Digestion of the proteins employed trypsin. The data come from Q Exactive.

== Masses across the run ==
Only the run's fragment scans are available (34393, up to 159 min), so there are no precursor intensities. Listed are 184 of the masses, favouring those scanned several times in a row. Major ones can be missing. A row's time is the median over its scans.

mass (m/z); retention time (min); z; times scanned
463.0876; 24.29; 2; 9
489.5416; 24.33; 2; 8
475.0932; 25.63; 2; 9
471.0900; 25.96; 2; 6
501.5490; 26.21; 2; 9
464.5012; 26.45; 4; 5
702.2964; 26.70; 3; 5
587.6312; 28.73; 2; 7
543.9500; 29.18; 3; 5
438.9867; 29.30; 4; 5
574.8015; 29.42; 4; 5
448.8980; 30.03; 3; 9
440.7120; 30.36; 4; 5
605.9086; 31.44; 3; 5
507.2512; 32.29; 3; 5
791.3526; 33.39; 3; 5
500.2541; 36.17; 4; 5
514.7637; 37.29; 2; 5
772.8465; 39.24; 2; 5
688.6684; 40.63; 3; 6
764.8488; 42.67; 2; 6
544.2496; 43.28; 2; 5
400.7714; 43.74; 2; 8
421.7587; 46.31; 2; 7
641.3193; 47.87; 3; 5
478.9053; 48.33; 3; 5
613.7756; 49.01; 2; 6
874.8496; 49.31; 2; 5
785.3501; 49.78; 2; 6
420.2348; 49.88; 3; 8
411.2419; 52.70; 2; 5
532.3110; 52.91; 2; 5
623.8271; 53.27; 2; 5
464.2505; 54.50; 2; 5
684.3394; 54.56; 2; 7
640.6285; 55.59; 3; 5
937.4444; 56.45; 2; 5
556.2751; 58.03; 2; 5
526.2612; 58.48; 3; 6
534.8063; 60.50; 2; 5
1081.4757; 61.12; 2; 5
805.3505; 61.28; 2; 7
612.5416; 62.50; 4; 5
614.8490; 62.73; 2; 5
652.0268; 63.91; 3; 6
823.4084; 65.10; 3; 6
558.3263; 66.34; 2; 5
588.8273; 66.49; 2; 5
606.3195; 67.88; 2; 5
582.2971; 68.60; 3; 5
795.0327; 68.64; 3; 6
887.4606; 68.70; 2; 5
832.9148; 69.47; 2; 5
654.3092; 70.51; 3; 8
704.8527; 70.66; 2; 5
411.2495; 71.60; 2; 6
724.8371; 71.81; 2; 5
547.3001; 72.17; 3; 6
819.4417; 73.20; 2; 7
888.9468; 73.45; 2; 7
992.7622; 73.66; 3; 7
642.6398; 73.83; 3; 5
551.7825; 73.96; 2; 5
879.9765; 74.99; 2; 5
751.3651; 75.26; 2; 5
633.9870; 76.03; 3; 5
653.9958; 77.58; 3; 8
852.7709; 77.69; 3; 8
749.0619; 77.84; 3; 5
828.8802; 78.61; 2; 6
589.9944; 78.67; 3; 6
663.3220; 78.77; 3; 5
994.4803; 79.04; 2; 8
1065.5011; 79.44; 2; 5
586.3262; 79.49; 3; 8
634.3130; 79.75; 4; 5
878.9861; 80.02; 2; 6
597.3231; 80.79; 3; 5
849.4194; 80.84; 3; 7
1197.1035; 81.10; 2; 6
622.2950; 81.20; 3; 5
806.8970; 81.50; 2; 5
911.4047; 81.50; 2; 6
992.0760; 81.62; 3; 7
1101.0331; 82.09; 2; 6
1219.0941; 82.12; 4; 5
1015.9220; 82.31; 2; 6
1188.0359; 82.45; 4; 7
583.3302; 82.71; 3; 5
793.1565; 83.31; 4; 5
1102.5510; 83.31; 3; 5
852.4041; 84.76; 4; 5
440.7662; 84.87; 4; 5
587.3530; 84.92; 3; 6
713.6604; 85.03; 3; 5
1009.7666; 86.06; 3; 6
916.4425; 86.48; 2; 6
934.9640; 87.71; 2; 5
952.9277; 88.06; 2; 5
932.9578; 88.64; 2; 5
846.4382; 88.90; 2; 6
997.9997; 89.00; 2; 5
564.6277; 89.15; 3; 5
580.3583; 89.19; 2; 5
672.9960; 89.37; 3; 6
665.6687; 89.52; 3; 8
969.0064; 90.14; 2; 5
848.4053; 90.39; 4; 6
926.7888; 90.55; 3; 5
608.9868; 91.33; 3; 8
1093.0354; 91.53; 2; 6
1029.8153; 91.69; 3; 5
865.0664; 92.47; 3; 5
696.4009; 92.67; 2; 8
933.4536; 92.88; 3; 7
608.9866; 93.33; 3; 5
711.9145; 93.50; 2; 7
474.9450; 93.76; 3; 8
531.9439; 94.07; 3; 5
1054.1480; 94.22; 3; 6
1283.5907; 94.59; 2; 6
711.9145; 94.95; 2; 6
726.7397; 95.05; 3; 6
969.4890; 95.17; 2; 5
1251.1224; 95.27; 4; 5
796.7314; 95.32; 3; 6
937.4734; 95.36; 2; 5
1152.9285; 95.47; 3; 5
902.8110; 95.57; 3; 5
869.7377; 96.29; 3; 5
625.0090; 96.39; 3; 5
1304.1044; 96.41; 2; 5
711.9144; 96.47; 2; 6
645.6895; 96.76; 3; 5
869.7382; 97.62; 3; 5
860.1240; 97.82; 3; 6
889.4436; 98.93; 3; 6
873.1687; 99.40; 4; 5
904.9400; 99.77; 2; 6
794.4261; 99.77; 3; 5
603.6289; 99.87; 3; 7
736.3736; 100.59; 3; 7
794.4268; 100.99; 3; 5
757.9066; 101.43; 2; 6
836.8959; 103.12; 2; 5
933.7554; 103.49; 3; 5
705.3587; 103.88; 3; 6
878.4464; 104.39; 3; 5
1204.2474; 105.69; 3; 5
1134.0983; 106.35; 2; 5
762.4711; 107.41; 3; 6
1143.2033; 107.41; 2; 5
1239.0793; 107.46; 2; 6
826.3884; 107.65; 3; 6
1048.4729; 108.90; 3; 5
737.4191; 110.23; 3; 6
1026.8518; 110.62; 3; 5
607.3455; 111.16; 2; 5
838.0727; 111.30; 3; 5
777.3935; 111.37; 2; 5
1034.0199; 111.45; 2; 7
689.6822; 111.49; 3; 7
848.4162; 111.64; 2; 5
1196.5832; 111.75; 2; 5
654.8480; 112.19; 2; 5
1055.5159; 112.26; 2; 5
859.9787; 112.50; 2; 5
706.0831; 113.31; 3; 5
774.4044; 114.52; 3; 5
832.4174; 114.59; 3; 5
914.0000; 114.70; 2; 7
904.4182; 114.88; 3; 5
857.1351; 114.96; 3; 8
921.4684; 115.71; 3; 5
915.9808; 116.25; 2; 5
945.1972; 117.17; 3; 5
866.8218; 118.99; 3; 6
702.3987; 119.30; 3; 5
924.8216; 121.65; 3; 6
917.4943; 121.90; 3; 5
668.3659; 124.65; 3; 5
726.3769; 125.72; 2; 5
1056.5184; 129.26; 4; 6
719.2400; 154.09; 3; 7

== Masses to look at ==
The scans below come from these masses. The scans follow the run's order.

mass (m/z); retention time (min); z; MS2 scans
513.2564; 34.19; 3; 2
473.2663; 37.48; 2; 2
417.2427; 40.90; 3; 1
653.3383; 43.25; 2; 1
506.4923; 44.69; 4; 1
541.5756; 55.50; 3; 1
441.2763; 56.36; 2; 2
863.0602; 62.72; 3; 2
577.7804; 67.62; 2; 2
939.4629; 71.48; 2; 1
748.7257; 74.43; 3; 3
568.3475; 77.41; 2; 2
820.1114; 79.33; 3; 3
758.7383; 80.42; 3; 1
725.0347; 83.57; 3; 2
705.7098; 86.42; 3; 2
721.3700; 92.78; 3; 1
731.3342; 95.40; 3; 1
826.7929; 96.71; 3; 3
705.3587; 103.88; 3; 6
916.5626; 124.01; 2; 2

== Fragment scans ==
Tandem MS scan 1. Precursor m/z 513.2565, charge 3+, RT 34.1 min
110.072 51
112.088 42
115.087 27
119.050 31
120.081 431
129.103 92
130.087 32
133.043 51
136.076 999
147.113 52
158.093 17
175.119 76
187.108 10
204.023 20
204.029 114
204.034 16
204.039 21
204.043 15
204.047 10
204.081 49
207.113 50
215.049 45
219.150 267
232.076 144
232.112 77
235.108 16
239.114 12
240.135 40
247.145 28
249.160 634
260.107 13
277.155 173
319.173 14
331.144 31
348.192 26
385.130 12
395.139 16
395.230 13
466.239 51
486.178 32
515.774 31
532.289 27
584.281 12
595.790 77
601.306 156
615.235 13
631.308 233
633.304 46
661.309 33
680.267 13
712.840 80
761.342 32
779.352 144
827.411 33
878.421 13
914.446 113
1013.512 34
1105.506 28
Fragment matches: 175.12 = y1 +R, 319.17 = y3 +SG, 601.31 = y6 +PGQ, 466.24 = y9^2 +SSR, 515.77 = y10^2 +V, 595.79 = y11^2 +C[Carbamidomethyl], 631.31 = y12^2 +A, 712.84 = y13^2 +Y, 277.16 = b2 +LY, 348.19 = b3 +A, 158.09 = y1-NH3, 584.28 = y6-NH3, 827.41 = y8-NH3, 914.45 = y9-NH3, 1013.51 = y10-NH3, 249.16 = a2, 187.11 = VS internal, 204.08 = AC[Carbamidomethyl]-CO internal, 207.11 = YA-CO internal, 232.08 = AC[Carbamidomethyl] internal, 232.11 = C[Carbamidomethyl]V-CO internal, 235.11 = YA internal, 260.11 = C[Carbamidomethyl]V internal, 331.14 = AC[Carbamidomethyl]V internal, 395.14 = YAC[Carbamidomethyl] internal, 112.09 = immonium R-NH3, 133.04 = immonium C(cam), 136.08 = immonium Y
Proposed sequence: LYAC[Carbamidomethyl]VSSRPGQSGR, almost certain

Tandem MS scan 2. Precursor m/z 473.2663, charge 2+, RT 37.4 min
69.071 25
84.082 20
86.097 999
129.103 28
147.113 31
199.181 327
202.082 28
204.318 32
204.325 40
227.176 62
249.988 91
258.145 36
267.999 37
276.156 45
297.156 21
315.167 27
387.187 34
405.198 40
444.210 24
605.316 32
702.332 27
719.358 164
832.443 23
Fragment matches: 147.11 = y1 +K, 276.16 = y2 +E, 405.20 = y3 +E, 605.32 = y5 +SL, 719.36 = y6 +N, 832.44 = y7 +I, 227.18 = b2 +II, 129.10 = y1-H2O, 258.15 = y2-H2O, 387.19 = y3-H2O, 702.33 = y6-NH3, 199.18 = a2, 202.08 = NS internal, 297.16 = INS-H2O internal, 315.17 = INS internal, 444.21 = NSLE internal, 84.08 = immonium K-NH3, 86.10 = immonium L/I
Proposed sequence: IINSLEEK, almost certain

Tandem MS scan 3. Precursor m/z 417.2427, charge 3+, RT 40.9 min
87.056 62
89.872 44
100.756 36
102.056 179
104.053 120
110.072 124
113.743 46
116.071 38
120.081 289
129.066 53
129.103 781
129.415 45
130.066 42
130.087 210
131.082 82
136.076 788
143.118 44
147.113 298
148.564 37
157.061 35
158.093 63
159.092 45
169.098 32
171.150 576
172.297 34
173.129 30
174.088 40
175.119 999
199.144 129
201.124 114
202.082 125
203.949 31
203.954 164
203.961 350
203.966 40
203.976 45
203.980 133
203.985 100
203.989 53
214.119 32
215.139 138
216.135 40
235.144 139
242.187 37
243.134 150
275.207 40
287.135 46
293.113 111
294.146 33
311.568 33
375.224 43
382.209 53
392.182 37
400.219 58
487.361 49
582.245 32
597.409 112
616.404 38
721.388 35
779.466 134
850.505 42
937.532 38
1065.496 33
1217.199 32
Fragment matches: 147.11 = y1 +K, 275.21 = y2 +K, 487.36 = y4 +VI, 616.40 = y5 +E, 779.47 = y6 +Y, 850.51 = y7 +A, 937.53 = y8 +S, 199.14 = b2 +VV, 400.22 = b4 +NS, 129.10 = y1-H2O, 130.09 = y1-NH3, 382.21 = b4-H2O, 171.15 = a2, 392.18 = YEV internal, 87.06 = immonium N, 102.06 = immonium E, 136.08 = immonium Y
Proposed sequence: VVNSAYEVIKK, almost certain

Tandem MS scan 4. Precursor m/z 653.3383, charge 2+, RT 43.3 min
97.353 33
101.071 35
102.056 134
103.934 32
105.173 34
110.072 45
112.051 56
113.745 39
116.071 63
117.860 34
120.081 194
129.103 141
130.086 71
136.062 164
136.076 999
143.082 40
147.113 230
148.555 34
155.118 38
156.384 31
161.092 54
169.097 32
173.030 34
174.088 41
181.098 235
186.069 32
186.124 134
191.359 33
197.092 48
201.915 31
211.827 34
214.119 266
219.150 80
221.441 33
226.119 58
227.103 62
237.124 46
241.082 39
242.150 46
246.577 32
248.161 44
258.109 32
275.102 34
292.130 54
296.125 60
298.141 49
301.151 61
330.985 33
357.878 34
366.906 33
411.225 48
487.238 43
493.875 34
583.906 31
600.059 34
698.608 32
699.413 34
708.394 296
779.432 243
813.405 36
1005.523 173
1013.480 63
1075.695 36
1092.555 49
Fragment matches: 147.11 = y1 +K, 411.23 = y3 +TY, 708.39 = y6 +PTV, 779.43 = y7 +A, 1005.52 = y9 +PE, 1092.56 = y10 +S, 214.12 = b2 +VN, 301.15 = b3 +S, 129.10 = y1-H2O, 130.09 = y1-NH3, 197.09 = b2-NH3, 186.12 = a2, 169.10 = AP internal, 227.10 = PE internal, 298.14 = PEA internal, 102.06 = immonium E, 136.08 = immonium Y
Proposed sequence: VNSPEAPTVTYK, almost certain

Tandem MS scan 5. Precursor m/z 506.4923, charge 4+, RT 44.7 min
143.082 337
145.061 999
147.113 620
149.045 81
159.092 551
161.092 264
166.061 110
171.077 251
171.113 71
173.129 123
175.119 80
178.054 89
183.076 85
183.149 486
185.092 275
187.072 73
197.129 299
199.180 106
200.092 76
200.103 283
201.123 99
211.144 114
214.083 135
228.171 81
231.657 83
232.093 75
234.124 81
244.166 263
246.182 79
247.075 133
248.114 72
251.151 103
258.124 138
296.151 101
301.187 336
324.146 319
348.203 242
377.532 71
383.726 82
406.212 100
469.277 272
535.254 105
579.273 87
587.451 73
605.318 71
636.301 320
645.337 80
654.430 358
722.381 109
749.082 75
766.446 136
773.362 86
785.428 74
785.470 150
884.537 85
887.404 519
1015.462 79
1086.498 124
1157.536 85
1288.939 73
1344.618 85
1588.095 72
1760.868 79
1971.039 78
Fragment matches: 147.11 = y1 +K, 246.18 = y2 +V, 406.21 = y3 +C[Carbamidomethyl], 535.25 = y4 +E, 636.30 = y5 +T, 773.36 = y6 +H, 887.40 = y8 +GG, 1015.46 = y9 +Q, 1086.50 = y10 +A, 1157.54 = y11 +A, 579.27 = y11^2, 145.06 = b2 +SG, 232.09 = b3 +S, 228.17 = y2-H2O, 214.08 = b3-H2O, 348.20 = PLH internal, 605.32 = PLHWA internal, 159.09 = immonium W
Proposed sequence: SGSTPLHWAAQGGHTEC[Carbamidomethyl]VK, almost certain

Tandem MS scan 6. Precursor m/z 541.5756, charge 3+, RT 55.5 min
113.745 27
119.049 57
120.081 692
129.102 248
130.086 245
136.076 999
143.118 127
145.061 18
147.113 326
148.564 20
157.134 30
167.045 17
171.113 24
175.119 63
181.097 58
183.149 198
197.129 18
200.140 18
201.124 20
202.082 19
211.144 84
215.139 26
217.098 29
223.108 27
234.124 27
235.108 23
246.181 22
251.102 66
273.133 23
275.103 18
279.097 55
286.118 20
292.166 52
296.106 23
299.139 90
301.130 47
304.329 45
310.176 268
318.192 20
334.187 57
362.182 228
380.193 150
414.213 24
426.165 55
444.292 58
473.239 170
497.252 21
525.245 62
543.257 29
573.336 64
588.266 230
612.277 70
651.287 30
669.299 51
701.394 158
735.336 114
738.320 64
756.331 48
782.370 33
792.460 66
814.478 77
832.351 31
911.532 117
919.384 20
Fragment matches: 147.11 = y1 +K, 310.18 = y2 +Y, 473.24 = y3 +Y, 588.27 = y4 +D, 735.34 = y5 +F, 380.19 = b3 +ELH, 543.26 = b4 +Y, 129.10 = y1-H2O, 130.09 = y1-NH3, 292.17 = y2-H2O, 832.35 = y6-NH3, 919.38 = y7-NH3, 362.18 = b3-H2O, 525.25 = b4-H2O, 612.28 = b5-H2O, 669.30 = b6-H2O, 756.33 = b7-H2O, 215.14 = a2, 145.06 = SG internal, 202.08 = SN internal, 223.11 = YS-CO internal, 251.10 = YS internal, 273.13 = HY-CO internal, 279.10 = DY internal, 301.13 = HY internal, 414.21 = LHY internal, 426.17 = FDY internal, 120.08 = immonium F, 136.08 = immonium Y
Proposed sequence: ELHYSGSNFDYYK, almost certain

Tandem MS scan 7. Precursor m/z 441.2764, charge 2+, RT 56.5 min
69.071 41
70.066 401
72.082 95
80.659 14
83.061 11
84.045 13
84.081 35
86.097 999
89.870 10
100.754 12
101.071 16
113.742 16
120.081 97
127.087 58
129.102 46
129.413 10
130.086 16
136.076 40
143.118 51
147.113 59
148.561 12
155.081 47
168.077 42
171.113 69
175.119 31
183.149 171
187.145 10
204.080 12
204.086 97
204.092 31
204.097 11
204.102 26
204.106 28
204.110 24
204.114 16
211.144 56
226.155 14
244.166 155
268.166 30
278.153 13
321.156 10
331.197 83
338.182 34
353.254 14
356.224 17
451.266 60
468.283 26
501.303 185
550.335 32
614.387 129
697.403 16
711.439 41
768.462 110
Fragment matches: 147.11 = y1 +K, 501.30 = y5, 614.39 = y6 +L, 711.44 = y7 +P, 356.22 = y7^2, 768.46 = y8 +G, 171.11 = b2 +IG, 268.17 = b3 +P, 129.10 = y1-H2O, 130.09 = y1-NH3, 143.12 = a2, 127.09 = GP-CO internal, 155.08 = GP internal, 183.15 = PL-CO internal, 211.14 = PL internal, 70.07 = immonium P, 84.08 = immonium K-NH3, 86.10 = immonium L/I
Proposed sequence: IGPLPISGK, more likely than not

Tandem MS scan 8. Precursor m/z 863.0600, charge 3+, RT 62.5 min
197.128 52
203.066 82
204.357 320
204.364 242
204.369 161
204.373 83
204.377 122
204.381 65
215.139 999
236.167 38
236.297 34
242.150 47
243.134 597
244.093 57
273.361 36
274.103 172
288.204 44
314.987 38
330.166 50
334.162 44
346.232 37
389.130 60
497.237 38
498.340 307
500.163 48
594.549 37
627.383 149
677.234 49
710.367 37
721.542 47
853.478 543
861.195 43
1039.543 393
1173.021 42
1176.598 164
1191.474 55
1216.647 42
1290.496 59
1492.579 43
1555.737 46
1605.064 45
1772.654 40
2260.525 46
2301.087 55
Fragment matches: 288.20 = y2 +IR, 498.34 = y4 +PI, 627.38 = y5 +E, 853.48 = y7 +PE, 1039.54 = y9 +GE, 1176.60 = y10 +H, 1555.74 = y13 +SEY, 1173.02 = y20^2, 243.13 = b2 +LE, 330.17 = b3 +S, 215.14 = a2, 203.07 = SD internal, 242.15 = QL internal, 244.09 = DQ internal, 274.10 = SDA internal, 389.13 = SDAD internal
Proposed sequence: LESDADQLC[Carbamidomethyl]SEYHGEPEEPIIR, highly likely

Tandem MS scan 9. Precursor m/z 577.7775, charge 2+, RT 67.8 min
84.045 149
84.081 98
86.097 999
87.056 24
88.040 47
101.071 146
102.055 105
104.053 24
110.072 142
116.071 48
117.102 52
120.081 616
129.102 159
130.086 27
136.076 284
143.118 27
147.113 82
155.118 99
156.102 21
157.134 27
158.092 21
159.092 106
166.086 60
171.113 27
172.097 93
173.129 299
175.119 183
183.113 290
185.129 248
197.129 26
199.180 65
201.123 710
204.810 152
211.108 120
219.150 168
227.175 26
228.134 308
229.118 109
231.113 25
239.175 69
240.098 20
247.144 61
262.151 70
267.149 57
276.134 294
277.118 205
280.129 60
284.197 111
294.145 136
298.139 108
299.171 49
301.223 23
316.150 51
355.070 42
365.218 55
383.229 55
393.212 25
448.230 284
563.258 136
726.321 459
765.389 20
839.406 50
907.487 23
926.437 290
Fragment matches: 175.12 = y1 +R, 262.15 = y2 +S, 448.23 = y3 +W, 563.26 = y4 +D, 726.32 = y5 +Y, 839.41 = y6 +I, 926.44 = y7 +S, 229.12 = b2 +EV, 316.15 = b3 +S, 158.09 = y1-NH3, 211.11 = b2-H2O, 298.14 = b3-H2O, 102.06 = a1, 201.12 = a2, 84.05 = immonium E-H2O, 86.10 = immonium L/I, 88.04 = immonium D, 136.08 = immonium Y, 159.09 = immonium W
Proposed sequence: EVSIYDWSR, almost certain

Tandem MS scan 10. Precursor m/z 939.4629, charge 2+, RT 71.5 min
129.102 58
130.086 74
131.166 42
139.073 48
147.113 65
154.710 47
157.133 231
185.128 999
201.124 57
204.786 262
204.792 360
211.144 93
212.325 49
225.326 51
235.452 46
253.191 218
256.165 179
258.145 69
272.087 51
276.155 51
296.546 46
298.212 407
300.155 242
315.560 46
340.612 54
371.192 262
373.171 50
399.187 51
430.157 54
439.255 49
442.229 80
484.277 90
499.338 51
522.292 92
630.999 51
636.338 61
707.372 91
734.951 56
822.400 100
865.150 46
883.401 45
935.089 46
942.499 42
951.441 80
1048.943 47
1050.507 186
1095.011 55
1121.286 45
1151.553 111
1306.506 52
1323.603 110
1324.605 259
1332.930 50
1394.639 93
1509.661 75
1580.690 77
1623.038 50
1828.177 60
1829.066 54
Fragment matches: 147.11 = y1 +K, 276.16 = y2 +E, 522.29 = y4 +FV, 636.34 = y5 +N, 707.37 = y6 +A, 822.40 = y7 +D, 951.44 = y8 +E, 1050.51 = y9 +V, 1151.55 = y10 +T, 1323.60 = y12 +GD, 1394.64 = y13 +A, 1509.66 = y14 +D, 1580.69 = y15 +A, 185.13 = b2 +LA, 298.21 = b3 +L, 484.28 = b5 +AD, 129.10 = y1-H2O, 130.09 = y1-NH3, 258.15 = y2-H2O, 157.13 = a2, 201.12 = TV internal, 256.17 = ALA internal, 300.16 = LAD internal, 371.19 = ALAD internal, 373.17 = GDTV internal, 430.16 = EDAN internal
Proposed sequence: LALADAGDTVEDANFVEK, almost certain

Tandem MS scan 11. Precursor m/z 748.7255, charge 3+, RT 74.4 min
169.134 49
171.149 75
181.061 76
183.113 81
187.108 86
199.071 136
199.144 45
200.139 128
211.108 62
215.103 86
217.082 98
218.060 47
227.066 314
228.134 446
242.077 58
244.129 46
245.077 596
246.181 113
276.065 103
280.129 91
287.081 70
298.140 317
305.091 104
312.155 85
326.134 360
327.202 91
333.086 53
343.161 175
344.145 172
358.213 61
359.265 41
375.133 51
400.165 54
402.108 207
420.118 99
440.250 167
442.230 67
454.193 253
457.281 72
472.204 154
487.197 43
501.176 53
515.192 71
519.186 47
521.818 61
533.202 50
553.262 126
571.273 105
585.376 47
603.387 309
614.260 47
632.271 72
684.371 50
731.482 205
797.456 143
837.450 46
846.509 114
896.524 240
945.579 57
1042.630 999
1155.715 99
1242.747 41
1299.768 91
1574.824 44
Fragment matches: 246.18 = y2 +VK, 359.27 = y3 +L, 603.39 = y5 +PF, 731.48 = y6 +K, 846.51 = y7 +D, 945.58 = y8 +V, 1042.63 = y9 +P, 521.82 = y9^2, 1155.72 = y10 +L, 1242.75 = y11 +S, 1299.77 = y12 +G, 1574.82 = y14 +DC[Carbamidomethyl], 837.45 = y15^2 +V, 245.08 = b2 +ED, 344.15 = b3 +V, 472.20 = b4 +Q, 571.27 = b5 +V, 227.07 = b2-H2O, 326.13 = b3-H2O, 454.19 = b4-H2O, 553.26 = b5-H2O, 217.08 = a2, 171.15 = VV-CO internal, 187.11 = DV-CO internal, 199.14 = VV internal, 200.14 = VQ-CO internal, 215.10 = DV internal, 218.06 = C[Carbamidomethyl]G internal, 228.13 = VQ internal, 244.13 = DK internal, 276.07 = DC[Carbamidomethyl] internal, 287.08 = C[Carbamidomethyl]GS-H2O internal, 305.09 = C[Carbamidomethyl]GS internal, 312.16 = PVD internal, 327.20 = VQV internal, 333.09 = DC[Carbamidomethyl]G internal, 343.16 = DVQ internal, 358.21 = PFL internal, 375.13 = VDC[Carbamidomethyl] internal, 420.12 = DC[Carbamidomethyl]GS internal, 440.25 = PVDK internal, 442.23 = DVQV internal, 457.28 = PFLV internal, 684.37 = PVDKPF internal
Proposed sequence: EDVQVVDC[Carbamidomethyl]GSLPVDKPFLVK, almost certain

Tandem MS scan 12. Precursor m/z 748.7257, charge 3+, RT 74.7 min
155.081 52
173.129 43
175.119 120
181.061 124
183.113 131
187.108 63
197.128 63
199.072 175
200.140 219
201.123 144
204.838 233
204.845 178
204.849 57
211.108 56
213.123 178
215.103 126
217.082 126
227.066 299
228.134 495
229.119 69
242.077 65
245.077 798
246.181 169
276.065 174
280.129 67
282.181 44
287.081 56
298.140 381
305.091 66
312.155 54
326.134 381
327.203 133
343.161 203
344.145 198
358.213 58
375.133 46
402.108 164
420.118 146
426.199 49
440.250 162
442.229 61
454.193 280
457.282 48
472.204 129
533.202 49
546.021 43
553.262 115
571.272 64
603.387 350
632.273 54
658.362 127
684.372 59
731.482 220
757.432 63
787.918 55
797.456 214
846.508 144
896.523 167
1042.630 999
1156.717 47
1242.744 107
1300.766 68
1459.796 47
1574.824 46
Same precursor as scan 11 and at about the same time. The peaks in common include scan 11's b5, y2, y5, y6, y7, y9, y11 and y14.
Fragment matches: 246.18 = y2 +VK, 603.39 = y5 +PFL, 731.48 = y6 +K, 846.51 = y7 +D, 1042.63 = y9 +PV, 1242.74 = y11 +SL, 1459.80 = y13 +C[Carbamidomethyl]G, 1574.82 = y14 +D, 787.92 = y14^2, 245.08 = b2 +ED, 344.15 = b3 +V, 472.20 = b4 +Q, 571.27 = b5 +V, 227.07 = b2-H2O, 326.13 = b3-H2O, 454.19 = b4-H2O, 553.26 = b5-H2O, 217.08 = a2, 173.13 = SL-CO internal, 183.11 = SL-H2O internal, 187.11 = DV-CO internal, 197.13 = PV internal, 200.14 = VQ-CO internal, 201.12 = SL internal, 215.10 = DV internal, 228.13 = VQ internal, 276.07 = DC[Carbamidomethyl] internal, 287.08 = C[Carbamidomethyl]GS-H2O internal, 305.09 = C[Carbamidomethyl]GS internal, 312.16 = PVD internal, 327.20 = VQV internal, 343.16 = DVQ internal, 358.21 = PFL internal, 375.13 = VDC[Carbamidomethyl] internal, 420.12 = DC[Carbamidomethyl]GS internal, 440.25 = PVDK internal, 442.23 = DVQV internal, 457.28 = PFLV internal, 684.37 = PVDKPF internal
Proposed sequence: EDVQVVDC[Carbamidomethyl]GSLPVDKPFLVK, almost certain

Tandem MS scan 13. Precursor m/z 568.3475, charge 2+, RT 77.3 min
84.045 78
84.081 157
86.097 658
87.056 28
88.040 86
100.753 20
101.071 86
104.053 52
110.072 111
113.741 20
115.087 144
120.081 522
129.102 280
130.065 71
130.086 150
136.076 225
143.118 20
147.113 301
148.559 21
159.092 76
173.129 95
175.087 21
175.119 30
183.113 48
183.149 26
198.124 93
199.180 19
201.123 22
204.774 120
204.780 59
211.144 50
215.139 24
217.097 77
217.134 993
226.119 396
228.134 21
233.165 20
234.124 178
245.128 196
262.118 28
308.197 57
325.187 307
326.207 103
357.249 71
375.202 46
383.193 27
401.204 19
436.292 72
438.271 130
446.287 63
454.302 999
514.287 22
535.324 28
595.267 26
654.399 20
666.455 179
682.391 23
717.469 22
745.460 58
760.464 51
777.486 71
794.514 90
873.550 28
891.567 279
Fragment matches: 147.11 = y1 +K, 357.25 = y3 +PL, 454.30 = y4 +P, 666.46 = y6 +VL, 794.51 = y7 +Q, 891.57 = y8 +P, 446.29 = y8^2, 245.13 = b2 +PF, 682.39 = b6, 129.10 = y1-H2O, 130.09 = y1-NH3, 436.29 = y4-H2O, 777.49 = y7-NH3, 217.13 = a2, 654.40 = a6, 183.15 = LP-CO internal, 198.12 = PQ-CO internal, 211.14 = LP internal, 226.12 = PQ internal, 228.13 = QV internal, 308.20 = LPP internal, 325.19 = PQV internal, 438.27 = PQVL internal, 535.32 = PQVLP internal, 84.05 = immonium Q-NH3, 84.08 = immonium K-NH3, 86.10 = immonium L/I, 101.07 = immonium Q, 120.08 = immonium F
Proposed sequence: PFPQVLPPLK, almost certain

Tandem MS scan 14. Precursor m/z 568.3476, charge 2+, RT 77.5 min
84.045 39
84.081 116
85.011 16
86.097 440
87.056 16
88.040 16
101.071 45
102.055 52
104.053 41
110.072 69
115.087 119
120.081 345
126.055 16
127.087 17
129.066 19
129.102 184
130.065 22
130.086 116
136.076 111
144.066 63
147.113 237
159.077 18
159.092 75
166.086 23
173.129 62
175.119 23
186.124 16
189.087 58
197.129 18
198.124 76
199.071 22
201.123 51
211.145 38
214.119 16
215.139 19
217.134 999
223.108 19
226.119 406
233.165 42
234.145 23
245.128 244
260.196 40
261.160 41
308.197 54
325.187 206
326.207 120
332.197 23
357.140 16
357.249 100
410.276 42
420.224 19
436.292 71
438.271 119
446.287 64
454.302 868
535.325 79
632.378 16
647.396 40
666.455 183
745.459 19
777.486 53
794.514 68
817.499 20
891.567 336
Same precursor as scan 13 and at about the same time. Shared peaks include scan 13's b2, y1, y3, y4, y6, y7, y8 and y8^2.
Fragment matches: 147.11 = y1 +K, 260.20 = y2 +L, 357.25 = y3 +P, 454.30 = y4 +P, 666.46 = y6 +VL, 794.51 = y7 +Q, 891.57 = y8 +P, 446.29 = y8^2, 245.13 = b2 +PF, 129.10 = y1-H2O, 130.09 = y1-NH3, 436.29 = y4-H2O, 777.49 = y7-NH3, 217.13 = a2, 198.12 = PQ-CO internal, 211.15 = LP internal, 226.12 = PQ internal, 308.20 = LPP internal, 325.19 = PQV internal, 438.27 = PQVL internal, 535.33 = PQVLP internal, 632.38 = PQVLPP internal, 84.05 = immonium Q-NH3, 84.08 = immonium K-NH3, 86.10 = immonium L/I, 101.07 = immonium Q, 120.08 = immonium F
Proposed sequence: PFPQVLPPLK, almost certain

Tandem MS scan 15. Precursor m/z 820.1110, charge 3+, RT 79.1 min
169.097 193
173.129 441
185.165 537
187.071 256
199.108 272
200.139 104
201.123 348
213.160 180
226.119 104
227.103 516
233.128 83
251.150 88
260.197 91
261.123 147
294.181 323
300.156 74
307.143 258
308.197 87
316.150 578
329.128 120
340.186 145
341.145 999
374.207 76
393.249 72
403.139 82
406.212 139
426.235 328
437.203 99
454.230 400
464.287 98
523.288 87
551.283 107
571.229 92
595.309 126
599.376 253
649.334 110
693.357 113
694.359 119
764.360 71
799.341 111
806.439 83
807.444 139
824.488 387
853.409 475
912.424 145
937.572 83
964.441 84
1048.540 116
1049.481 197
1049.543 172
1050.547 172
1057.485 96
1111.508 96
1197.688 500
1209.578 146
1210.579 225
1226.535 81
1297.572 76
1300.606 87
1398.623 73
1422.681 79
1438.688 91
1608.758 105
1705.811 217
Fragment matches: 260.20 = y2 +LK, 599.38 = y5 +PEL, 824.49 = y7 +PQ, 937.57 = y8 +L, 1197.69 = y10 +PY, 213.16 = b2 +IV, 185.17 = a2
Proposed sequence: IVPAC[Carbamidomethyl]NQVELHPYLPQPELLK, highly likely

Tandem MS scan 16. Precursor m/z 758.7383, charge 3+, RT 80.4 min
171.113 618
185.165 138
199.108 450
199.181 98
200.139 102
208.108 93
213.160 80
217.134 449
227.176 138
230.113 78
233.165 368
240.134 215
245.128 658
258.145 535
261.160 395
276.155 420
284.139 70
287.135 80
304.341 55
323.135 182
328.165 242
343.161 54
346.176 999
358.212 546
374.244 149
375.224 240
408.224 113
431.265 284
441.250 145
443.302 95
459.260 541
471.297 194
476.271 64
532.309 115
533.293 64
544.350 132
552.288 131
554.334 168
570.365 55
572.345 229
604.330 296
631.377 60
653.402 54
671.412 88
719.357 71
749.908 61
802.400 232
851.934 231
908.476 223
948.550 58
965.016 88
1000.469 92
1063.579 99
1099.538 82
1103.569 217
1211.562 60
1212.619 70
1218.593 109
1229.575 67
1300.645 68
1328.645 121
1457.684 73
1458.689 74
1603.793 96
Fragment matches: 276.16 = y2 +EK, 375.22 = y3 +V, 476.27 = y4 +T, 533.29 = y5 +G, 604.33 = y6 +A, 719.36 = y7 +D, 1103.57 = y10 +LRD, 552.29 = y10^2, 1218.59 = y11 +D, 1603.79 = y15, 802.40 = y15^2, 851.93 = y16^2 +V, 908.48 = y17^2 +L, 965.02 = y18^2 +L, 199.11 = b2 +TP, 346.18 = b3 +F, 459.26 = b4 +L, 572.35 = b5 +L, 671.41 = b6 +V, 258.15 = y2-H2O, 1300.65 = y12-NH3, 328.17 = b3-H2O, 441.25 = b4-H2O, 554.33 = b5-H2O, 653.40 = b6-H2O, 171.11 = a2, 431.27 = a4, 544.35 = a5, 185.17 = LV-CO internal, 199.18 = LL-CO internal, 213.16 = LV internal, 217.13 = PF-CO internal, 227.18 = LL internal, 230.11 = TQ internal, 233.17 = FL-CO internal, 245.13 = PF internal, 261.16 = FL internal, 287.14 = GTQ internal, 343.16 = QVD internal, 358.21 = PFL internal, 374.24 = FLL internal, 471.30 = PFLL internal, 570.37 = PFLLV internal
Proposed sequence: TPFLLVGTQVDLRDDAGTVEK, almost certain

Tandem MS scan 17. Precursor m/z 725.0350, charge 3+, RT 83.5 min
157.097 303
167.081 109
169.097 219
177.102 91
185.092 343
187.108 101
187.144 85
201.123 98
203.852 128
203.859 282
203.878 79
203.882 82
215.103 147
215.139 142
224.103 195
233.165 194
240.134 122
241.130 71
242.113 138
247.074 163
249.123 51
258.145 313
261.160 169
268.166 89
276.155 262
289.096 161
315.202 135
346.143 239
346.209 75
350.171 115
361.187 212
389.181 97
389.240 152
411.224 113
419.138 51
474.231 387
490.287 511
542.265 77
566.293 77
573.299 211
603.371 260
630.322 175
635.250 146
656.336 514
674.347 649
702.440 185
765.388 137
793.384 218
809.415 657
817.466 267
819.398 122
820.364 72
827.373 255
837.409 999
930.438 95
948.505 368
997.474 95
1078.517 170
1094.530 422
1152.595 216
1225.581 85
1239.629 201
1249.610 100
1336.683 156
Fragment matches: 276.16 = y2 +EK, 389.24 = y3 +I, 490.29 = y4 +T, 603.37 = y5 +I, 702.44 = y6 +V, 817.47 = y7 +D, 948.51 = y8 +M, 1152.60 = y10 +GF, 1239.63 = y11 +S, 1336.68 = y12 +P, 474.23 = b4, 573.30 = b5 +V, 674.35 = b6 +T, 837.41 = b7 +Y, 1078.52 = b10 +PSG, 1225.58 = b11 +F, 258.15 = y2-H2O, 241.13 = b2-NH3, 656.34 = b6-H2O, 819.40 = b7-H2O, 809.42 = a7, 157.10 = PS-CO internal, 167.08 = PS-H2O internal, 185.09 = PS internal, 187.11 = DV-CO internal, 187.14 = IT-CO internal, 201.12 = VT internal, 215.10 = DV internal, 215.14 = IT internal, 224.10 = PSG-H2O internal, 242.11 = PSG internal, 247.07 = MD internal, 346.14 = MDV internal, 389.18 = PSGF internal, 635.25 = PSGFMD internal
Proposed sequence: TRTDVTYPSGFMDVITIEK, almost certain

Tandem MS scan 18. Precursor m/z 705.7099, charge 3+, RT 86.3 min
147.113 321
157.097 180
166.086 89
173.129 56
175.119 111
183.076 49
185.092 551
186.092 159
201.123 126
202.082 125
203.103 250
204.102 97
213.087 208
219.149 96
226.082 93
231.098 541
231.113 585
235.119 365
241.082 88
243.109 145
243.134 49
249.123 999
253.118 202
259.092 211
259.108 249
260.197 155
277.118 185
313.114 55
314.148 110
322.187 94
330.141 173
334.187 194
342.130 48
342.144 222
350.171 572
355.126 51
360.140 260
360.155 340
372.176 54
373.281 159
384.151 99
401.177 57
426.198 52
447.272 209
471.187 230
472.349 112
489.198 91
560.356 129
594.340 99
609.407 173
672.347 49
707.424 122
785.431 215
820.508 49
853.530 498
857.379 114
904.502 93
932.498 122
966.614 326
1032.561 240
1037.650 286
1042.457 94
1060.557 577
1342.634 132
Fragment matches: 147.11 = y1 +K, 260.20 = y2 +I, 373.28 = y3 +L, 472.35 = y4 +V, 609.41 = y5 +H, 853.53 = y7 +FP, 966.61 = y8 +L, 1037.65 = y9 +A, 277.12 = b2 +EF, 259.11 = b2-H2O, 360.16 = b3-H2O, 489.20 = b4-H2O, 249.12 = a2, 350.17 = a3, 314.15 = NQA internal, 330.14 = SNQ internal, 334.19 = PHV internal, 342.13 = TEE-H2O internal, 360.14 = TEE internal, 372.18 = EEL internal, 401.18 = SNQA internal, 447.27 = PHVL internal, 560.36 = PHVLI internal
Proposed sequence: EFTEELSNQALFPHVLIK, almost certain

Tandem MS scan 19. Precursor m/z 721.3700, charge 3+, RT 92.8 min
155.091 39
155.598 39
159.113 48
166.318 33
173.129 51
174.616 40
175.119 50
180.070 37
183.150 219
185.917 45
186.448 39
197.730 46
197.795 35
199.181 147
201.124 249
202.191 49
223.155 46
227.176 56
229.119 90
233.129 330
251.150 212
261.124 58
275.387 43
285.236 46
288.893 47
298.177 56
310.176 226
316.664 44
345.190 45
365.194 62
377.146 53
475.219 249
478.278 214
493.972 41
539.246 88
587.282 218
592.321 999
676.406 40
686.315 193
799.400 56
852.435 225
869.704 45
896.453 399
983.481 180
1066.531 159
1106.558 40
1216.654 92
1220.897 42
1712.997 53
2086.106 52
Fragment matches: 310.18 = y2 +YK, 539.25 = y4 +ND, 686.32 = y5 +F, 799.40 = y6 +I, 896.45 = y7 +P, 983.48 = y8 +S, 251.15 = b2 +HI, 365.19 = b3 +N, 478.28 = b4 +L, 592.32 = b5 +N, 345.19 = b6^2 +P, 852.44 = b7 +Y, 1066.53 = b9 +VD, 261.12 = y4-H2O^2, 223.16 = a2, 173.13 = LS-CO internal, 201.12 = LS internal, 229.12 = DL internal, 298.18 = LSP internal, 377.15 = FND internal, 475.22 = PYVD internal, 587.28 = PIFND internal
Proposed sequence: HINLNPYVDLSPIFNDYK, almost certain

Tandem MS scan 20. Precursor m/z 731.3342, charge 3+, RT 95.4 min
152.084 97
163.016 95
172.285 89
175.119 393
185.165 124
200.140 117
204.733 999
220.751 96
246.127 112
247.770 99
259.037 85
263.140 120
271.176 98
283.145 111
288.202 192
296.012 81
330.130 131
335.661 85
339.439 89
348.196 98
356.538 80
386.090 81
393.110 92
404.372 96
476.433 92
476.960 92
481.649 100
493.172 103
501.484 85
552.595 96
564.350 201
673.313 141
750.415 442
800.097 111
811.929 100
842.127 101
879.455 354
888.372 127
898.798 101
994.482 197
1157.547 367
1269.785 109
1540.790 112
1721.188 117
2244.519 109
Fragment matches: 175.12 = y1 +R, 288.20 = y2 +I, 564.35 = y4 +YI, 750.42 = y6 +GE, 879.46 = y7 +E, 994.48 = y8 +D, 1157.55 = y9 +Y, 888.37 = b8, 271.18 = y2-NH3, 330.13 = EEA internal
Proposed sequence: VADC[Carbamidomethyl]IEEAFYDEGEYIIR, highly likely

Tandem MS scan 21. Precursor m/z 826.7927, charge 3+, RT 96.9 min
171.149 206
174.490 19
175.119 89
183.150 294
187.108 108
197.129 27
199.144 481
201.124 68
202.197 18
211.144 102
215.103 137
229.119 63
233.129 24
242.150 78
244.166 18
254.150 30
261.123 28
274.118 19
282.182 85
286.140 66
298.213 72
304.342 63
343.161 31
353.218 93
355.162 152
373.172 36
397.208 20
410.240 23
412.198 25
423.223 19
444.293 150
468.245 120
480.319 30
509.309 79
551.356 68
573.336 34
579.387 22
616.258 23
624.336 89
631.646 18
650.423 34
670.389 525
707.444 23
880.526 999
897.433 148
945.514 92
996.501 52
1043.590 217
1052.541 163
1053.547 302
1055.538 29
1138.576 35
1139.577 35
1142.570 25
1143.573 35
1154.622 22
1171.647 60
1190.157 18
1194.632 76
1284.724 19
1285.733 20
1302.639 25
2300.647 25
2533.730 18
Fragment matches: 175.12 = y1 +R, 444.29 = y4 +GVL, 573.34 = y5 +E, 670.39 = y6 +P, 880.53 = y8 +PI, 1043.59 = y9 +Y, 1171.65 = y10 +Q, 1284.72 = y11 +L, 1190.16 = y23^2, 199.14 = b2 +VV, 298.21 = b3 +V, 579.39 = b6 +PLA, 650.42 = b7 +A, 707.44 = b8 +G, 1194.63 = b13, 1154.62 = y10-NH3, 171.15 = a2, 183.15 = PL-CO internal, 187.11 = VD-CO internal, 197.13 = VP internal, 201.12 = DL-CO internal, 211.14 = PL internal, 215.10 = VD internal, 229.12 = DL internal, 233.13 = YP-CO internal, 242.15 = LQ internal, 261.12 = YP internal, 282.18 = PLA internal, 286.14 = VDA internal, 343.16 = AGVD internal, 353.22 = PLAA internal, 373.17 = VDAS internal, 397.21 = IPEG internal, 410.24 = PLAAG internal, 509.31 = PLAAGV internal, 1285.73 = y11 iso1
Proposed sequence: VVVPLAAGVDASDLQYPIPEGVLR, almost certain

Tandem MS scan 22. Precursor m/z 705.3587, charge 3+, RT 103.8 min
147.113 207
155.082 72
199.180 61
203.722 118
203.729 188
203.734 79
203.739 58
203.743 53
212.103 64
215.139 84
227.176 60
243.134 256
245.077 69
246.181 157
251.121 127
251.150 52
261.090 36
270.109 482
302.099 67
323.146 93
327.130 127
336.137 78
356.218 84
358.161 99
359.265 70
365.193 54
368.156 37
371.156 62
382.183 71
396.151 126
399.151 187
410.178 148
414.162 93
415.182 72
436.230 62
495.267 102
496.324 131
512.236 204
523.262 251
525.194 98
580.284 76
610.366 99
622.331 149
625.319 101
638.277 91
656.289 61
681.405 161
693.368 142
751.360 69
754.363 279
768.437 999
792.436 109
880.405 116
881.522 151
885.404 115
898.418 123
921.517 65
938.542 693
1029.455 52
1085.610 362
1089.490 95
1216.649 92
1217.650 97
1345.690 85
Fragment matches: 147.11 = y1 +K, 246.18 = y2 +V, 359.27 = y3 +I, 496.32 = y4 +H, 610.37 = y5 +N, 681.41 = y6 +A, 768.44 = y7 +S, 881.52 = y8 +I, 938.54 = y9 +G, 1085.61 = y10 +F, 1216.65 = y11 +M, 1345.69 = y12 +E, 414.16 = b5, 656.29 = b7 +EL, 898.42 = b9 +LE, 1029.46 = b10 +M, 921.52 = y9-NH3, 396.15 = b5-H2O, 525.19 = b6-H2O, 638.28 = b7-H2O, 751.36 = b8-H2O, 880.41 = b9-H2O, 155.08 = GP internal, 199.18 = LL-CO internal, 212.10 = GPG internal, 215.14 = EL-CO internal, 227.18 = LL internal, 243.13 = EL internal, 245.08 = DE internal, 251.15 = HI internal, 261.09 = EM internal, 270.11 = PGD internal, 302.10 = GDE internal, 323.15 = ANH internal, 327.13 = GPGD internal, 336.14 = MFG internal, 356.22 = ELL internal, 358.16 = DEL internal, 365.19 = NHI internal, 399.15 = PGDE internal, 410.18 = SANH internal, 415.18 = GDEL internal, 436.23 = ANHI internal, 512.24 = PGDEL internal, 625.32 = PGDELL internal, 1217.65 = y11 iso1
Proposed sequence: SGPGDELLEMFGISANHIVK, almost certain

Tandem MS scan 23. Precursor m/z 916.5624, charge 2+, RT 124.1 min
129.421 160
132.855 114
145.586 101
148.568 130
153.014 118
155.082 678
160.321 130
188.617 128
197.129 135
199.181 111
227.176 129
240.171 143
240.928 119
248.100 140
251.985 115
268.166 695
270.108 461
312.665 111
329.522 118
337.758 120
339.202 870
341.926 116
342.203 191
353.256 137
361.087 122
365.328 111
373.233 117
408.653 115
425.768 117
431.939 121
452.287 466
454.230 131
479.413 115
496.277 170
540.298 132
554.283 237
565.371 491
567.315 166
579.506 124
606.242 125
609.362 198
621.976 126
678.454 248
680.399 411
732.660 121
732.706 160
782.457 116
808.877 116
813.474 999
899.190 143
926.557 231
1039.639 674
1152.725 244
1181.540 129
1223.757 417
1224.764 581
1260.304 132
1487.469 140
Fragment matches: 813.47 = y7, 926.56 = y8 +L, 1039.64 = y9 +L, 1152.73 = y10 +I, 1223.76 = y11 +A, 227.18 = b2 +IL, 342.20 = b3 +D, 496.28 = b5 +PG, 609.36 = b6 +L, 680.40 = b7 +A, 199.18 = a2, 268.17 = PGL internal, 270.11 = DPG internal, 339.20 = PGLA internal, 452.29 = PGLAI internal, 554.28 = PVIDE internal, 565.37 = PGLAIL internal, 1224.76 = y11 iso1
Proposed sequence: ILDPGLAILLPVIDEIK, almost certain

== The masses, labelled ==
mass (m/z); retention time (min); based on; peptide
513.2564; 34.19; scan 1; LYAC[Carbamidomethyl]VSSRPGQSGR
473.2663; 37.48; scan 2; IINSLEEK
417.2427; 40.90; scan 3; VVNSAYEVIKK
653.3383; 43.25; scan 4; VNSPEAPTVTYK
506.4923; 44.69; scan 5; SGSTPLHWAAQGGHTEC[Carbamidomethyl]VK
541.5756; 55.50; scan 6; ELHYSGSNFDYYK
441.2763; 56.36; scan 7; IGPLPISGK (uncertain)
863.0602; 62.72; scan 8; LESDADQLC[Carbamidomethyl]SEYHGEPEEPIIR
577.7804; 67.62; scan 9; EVSIYDWSR
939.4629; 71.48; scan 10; LALADAGDTVEDANFVEK
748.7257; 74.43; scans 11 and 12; EDVQVVDC[Carbamidomethyl]GSLPVDKPFLVK
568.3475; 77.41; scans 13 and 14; PFPQVLPPLK
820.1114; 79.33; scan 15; IVPAC[Carbamidomethyl]NQVELHPYLPQPELLK
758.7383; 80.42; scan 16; TPFLLVGTQVDLRDDAGTVEK
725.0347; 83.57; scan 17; TRTDVTYPSGFMDVITIEK
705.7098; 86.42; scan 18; EFTEELSNQALFPHVLIK
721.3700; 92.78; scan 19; HINLNPYVDLSPIFNDYK
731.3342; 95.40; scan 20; VADC[Carbamidomethyl]IEEAFYDEGEYIIR
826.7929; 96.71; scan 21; VVVPLAAGVDASDLQYPIPEGVLR
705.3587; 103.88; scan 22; SGPGDELLEMFGISANHIVK
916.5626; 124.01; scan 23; ILDPGLAILLPVIDEIK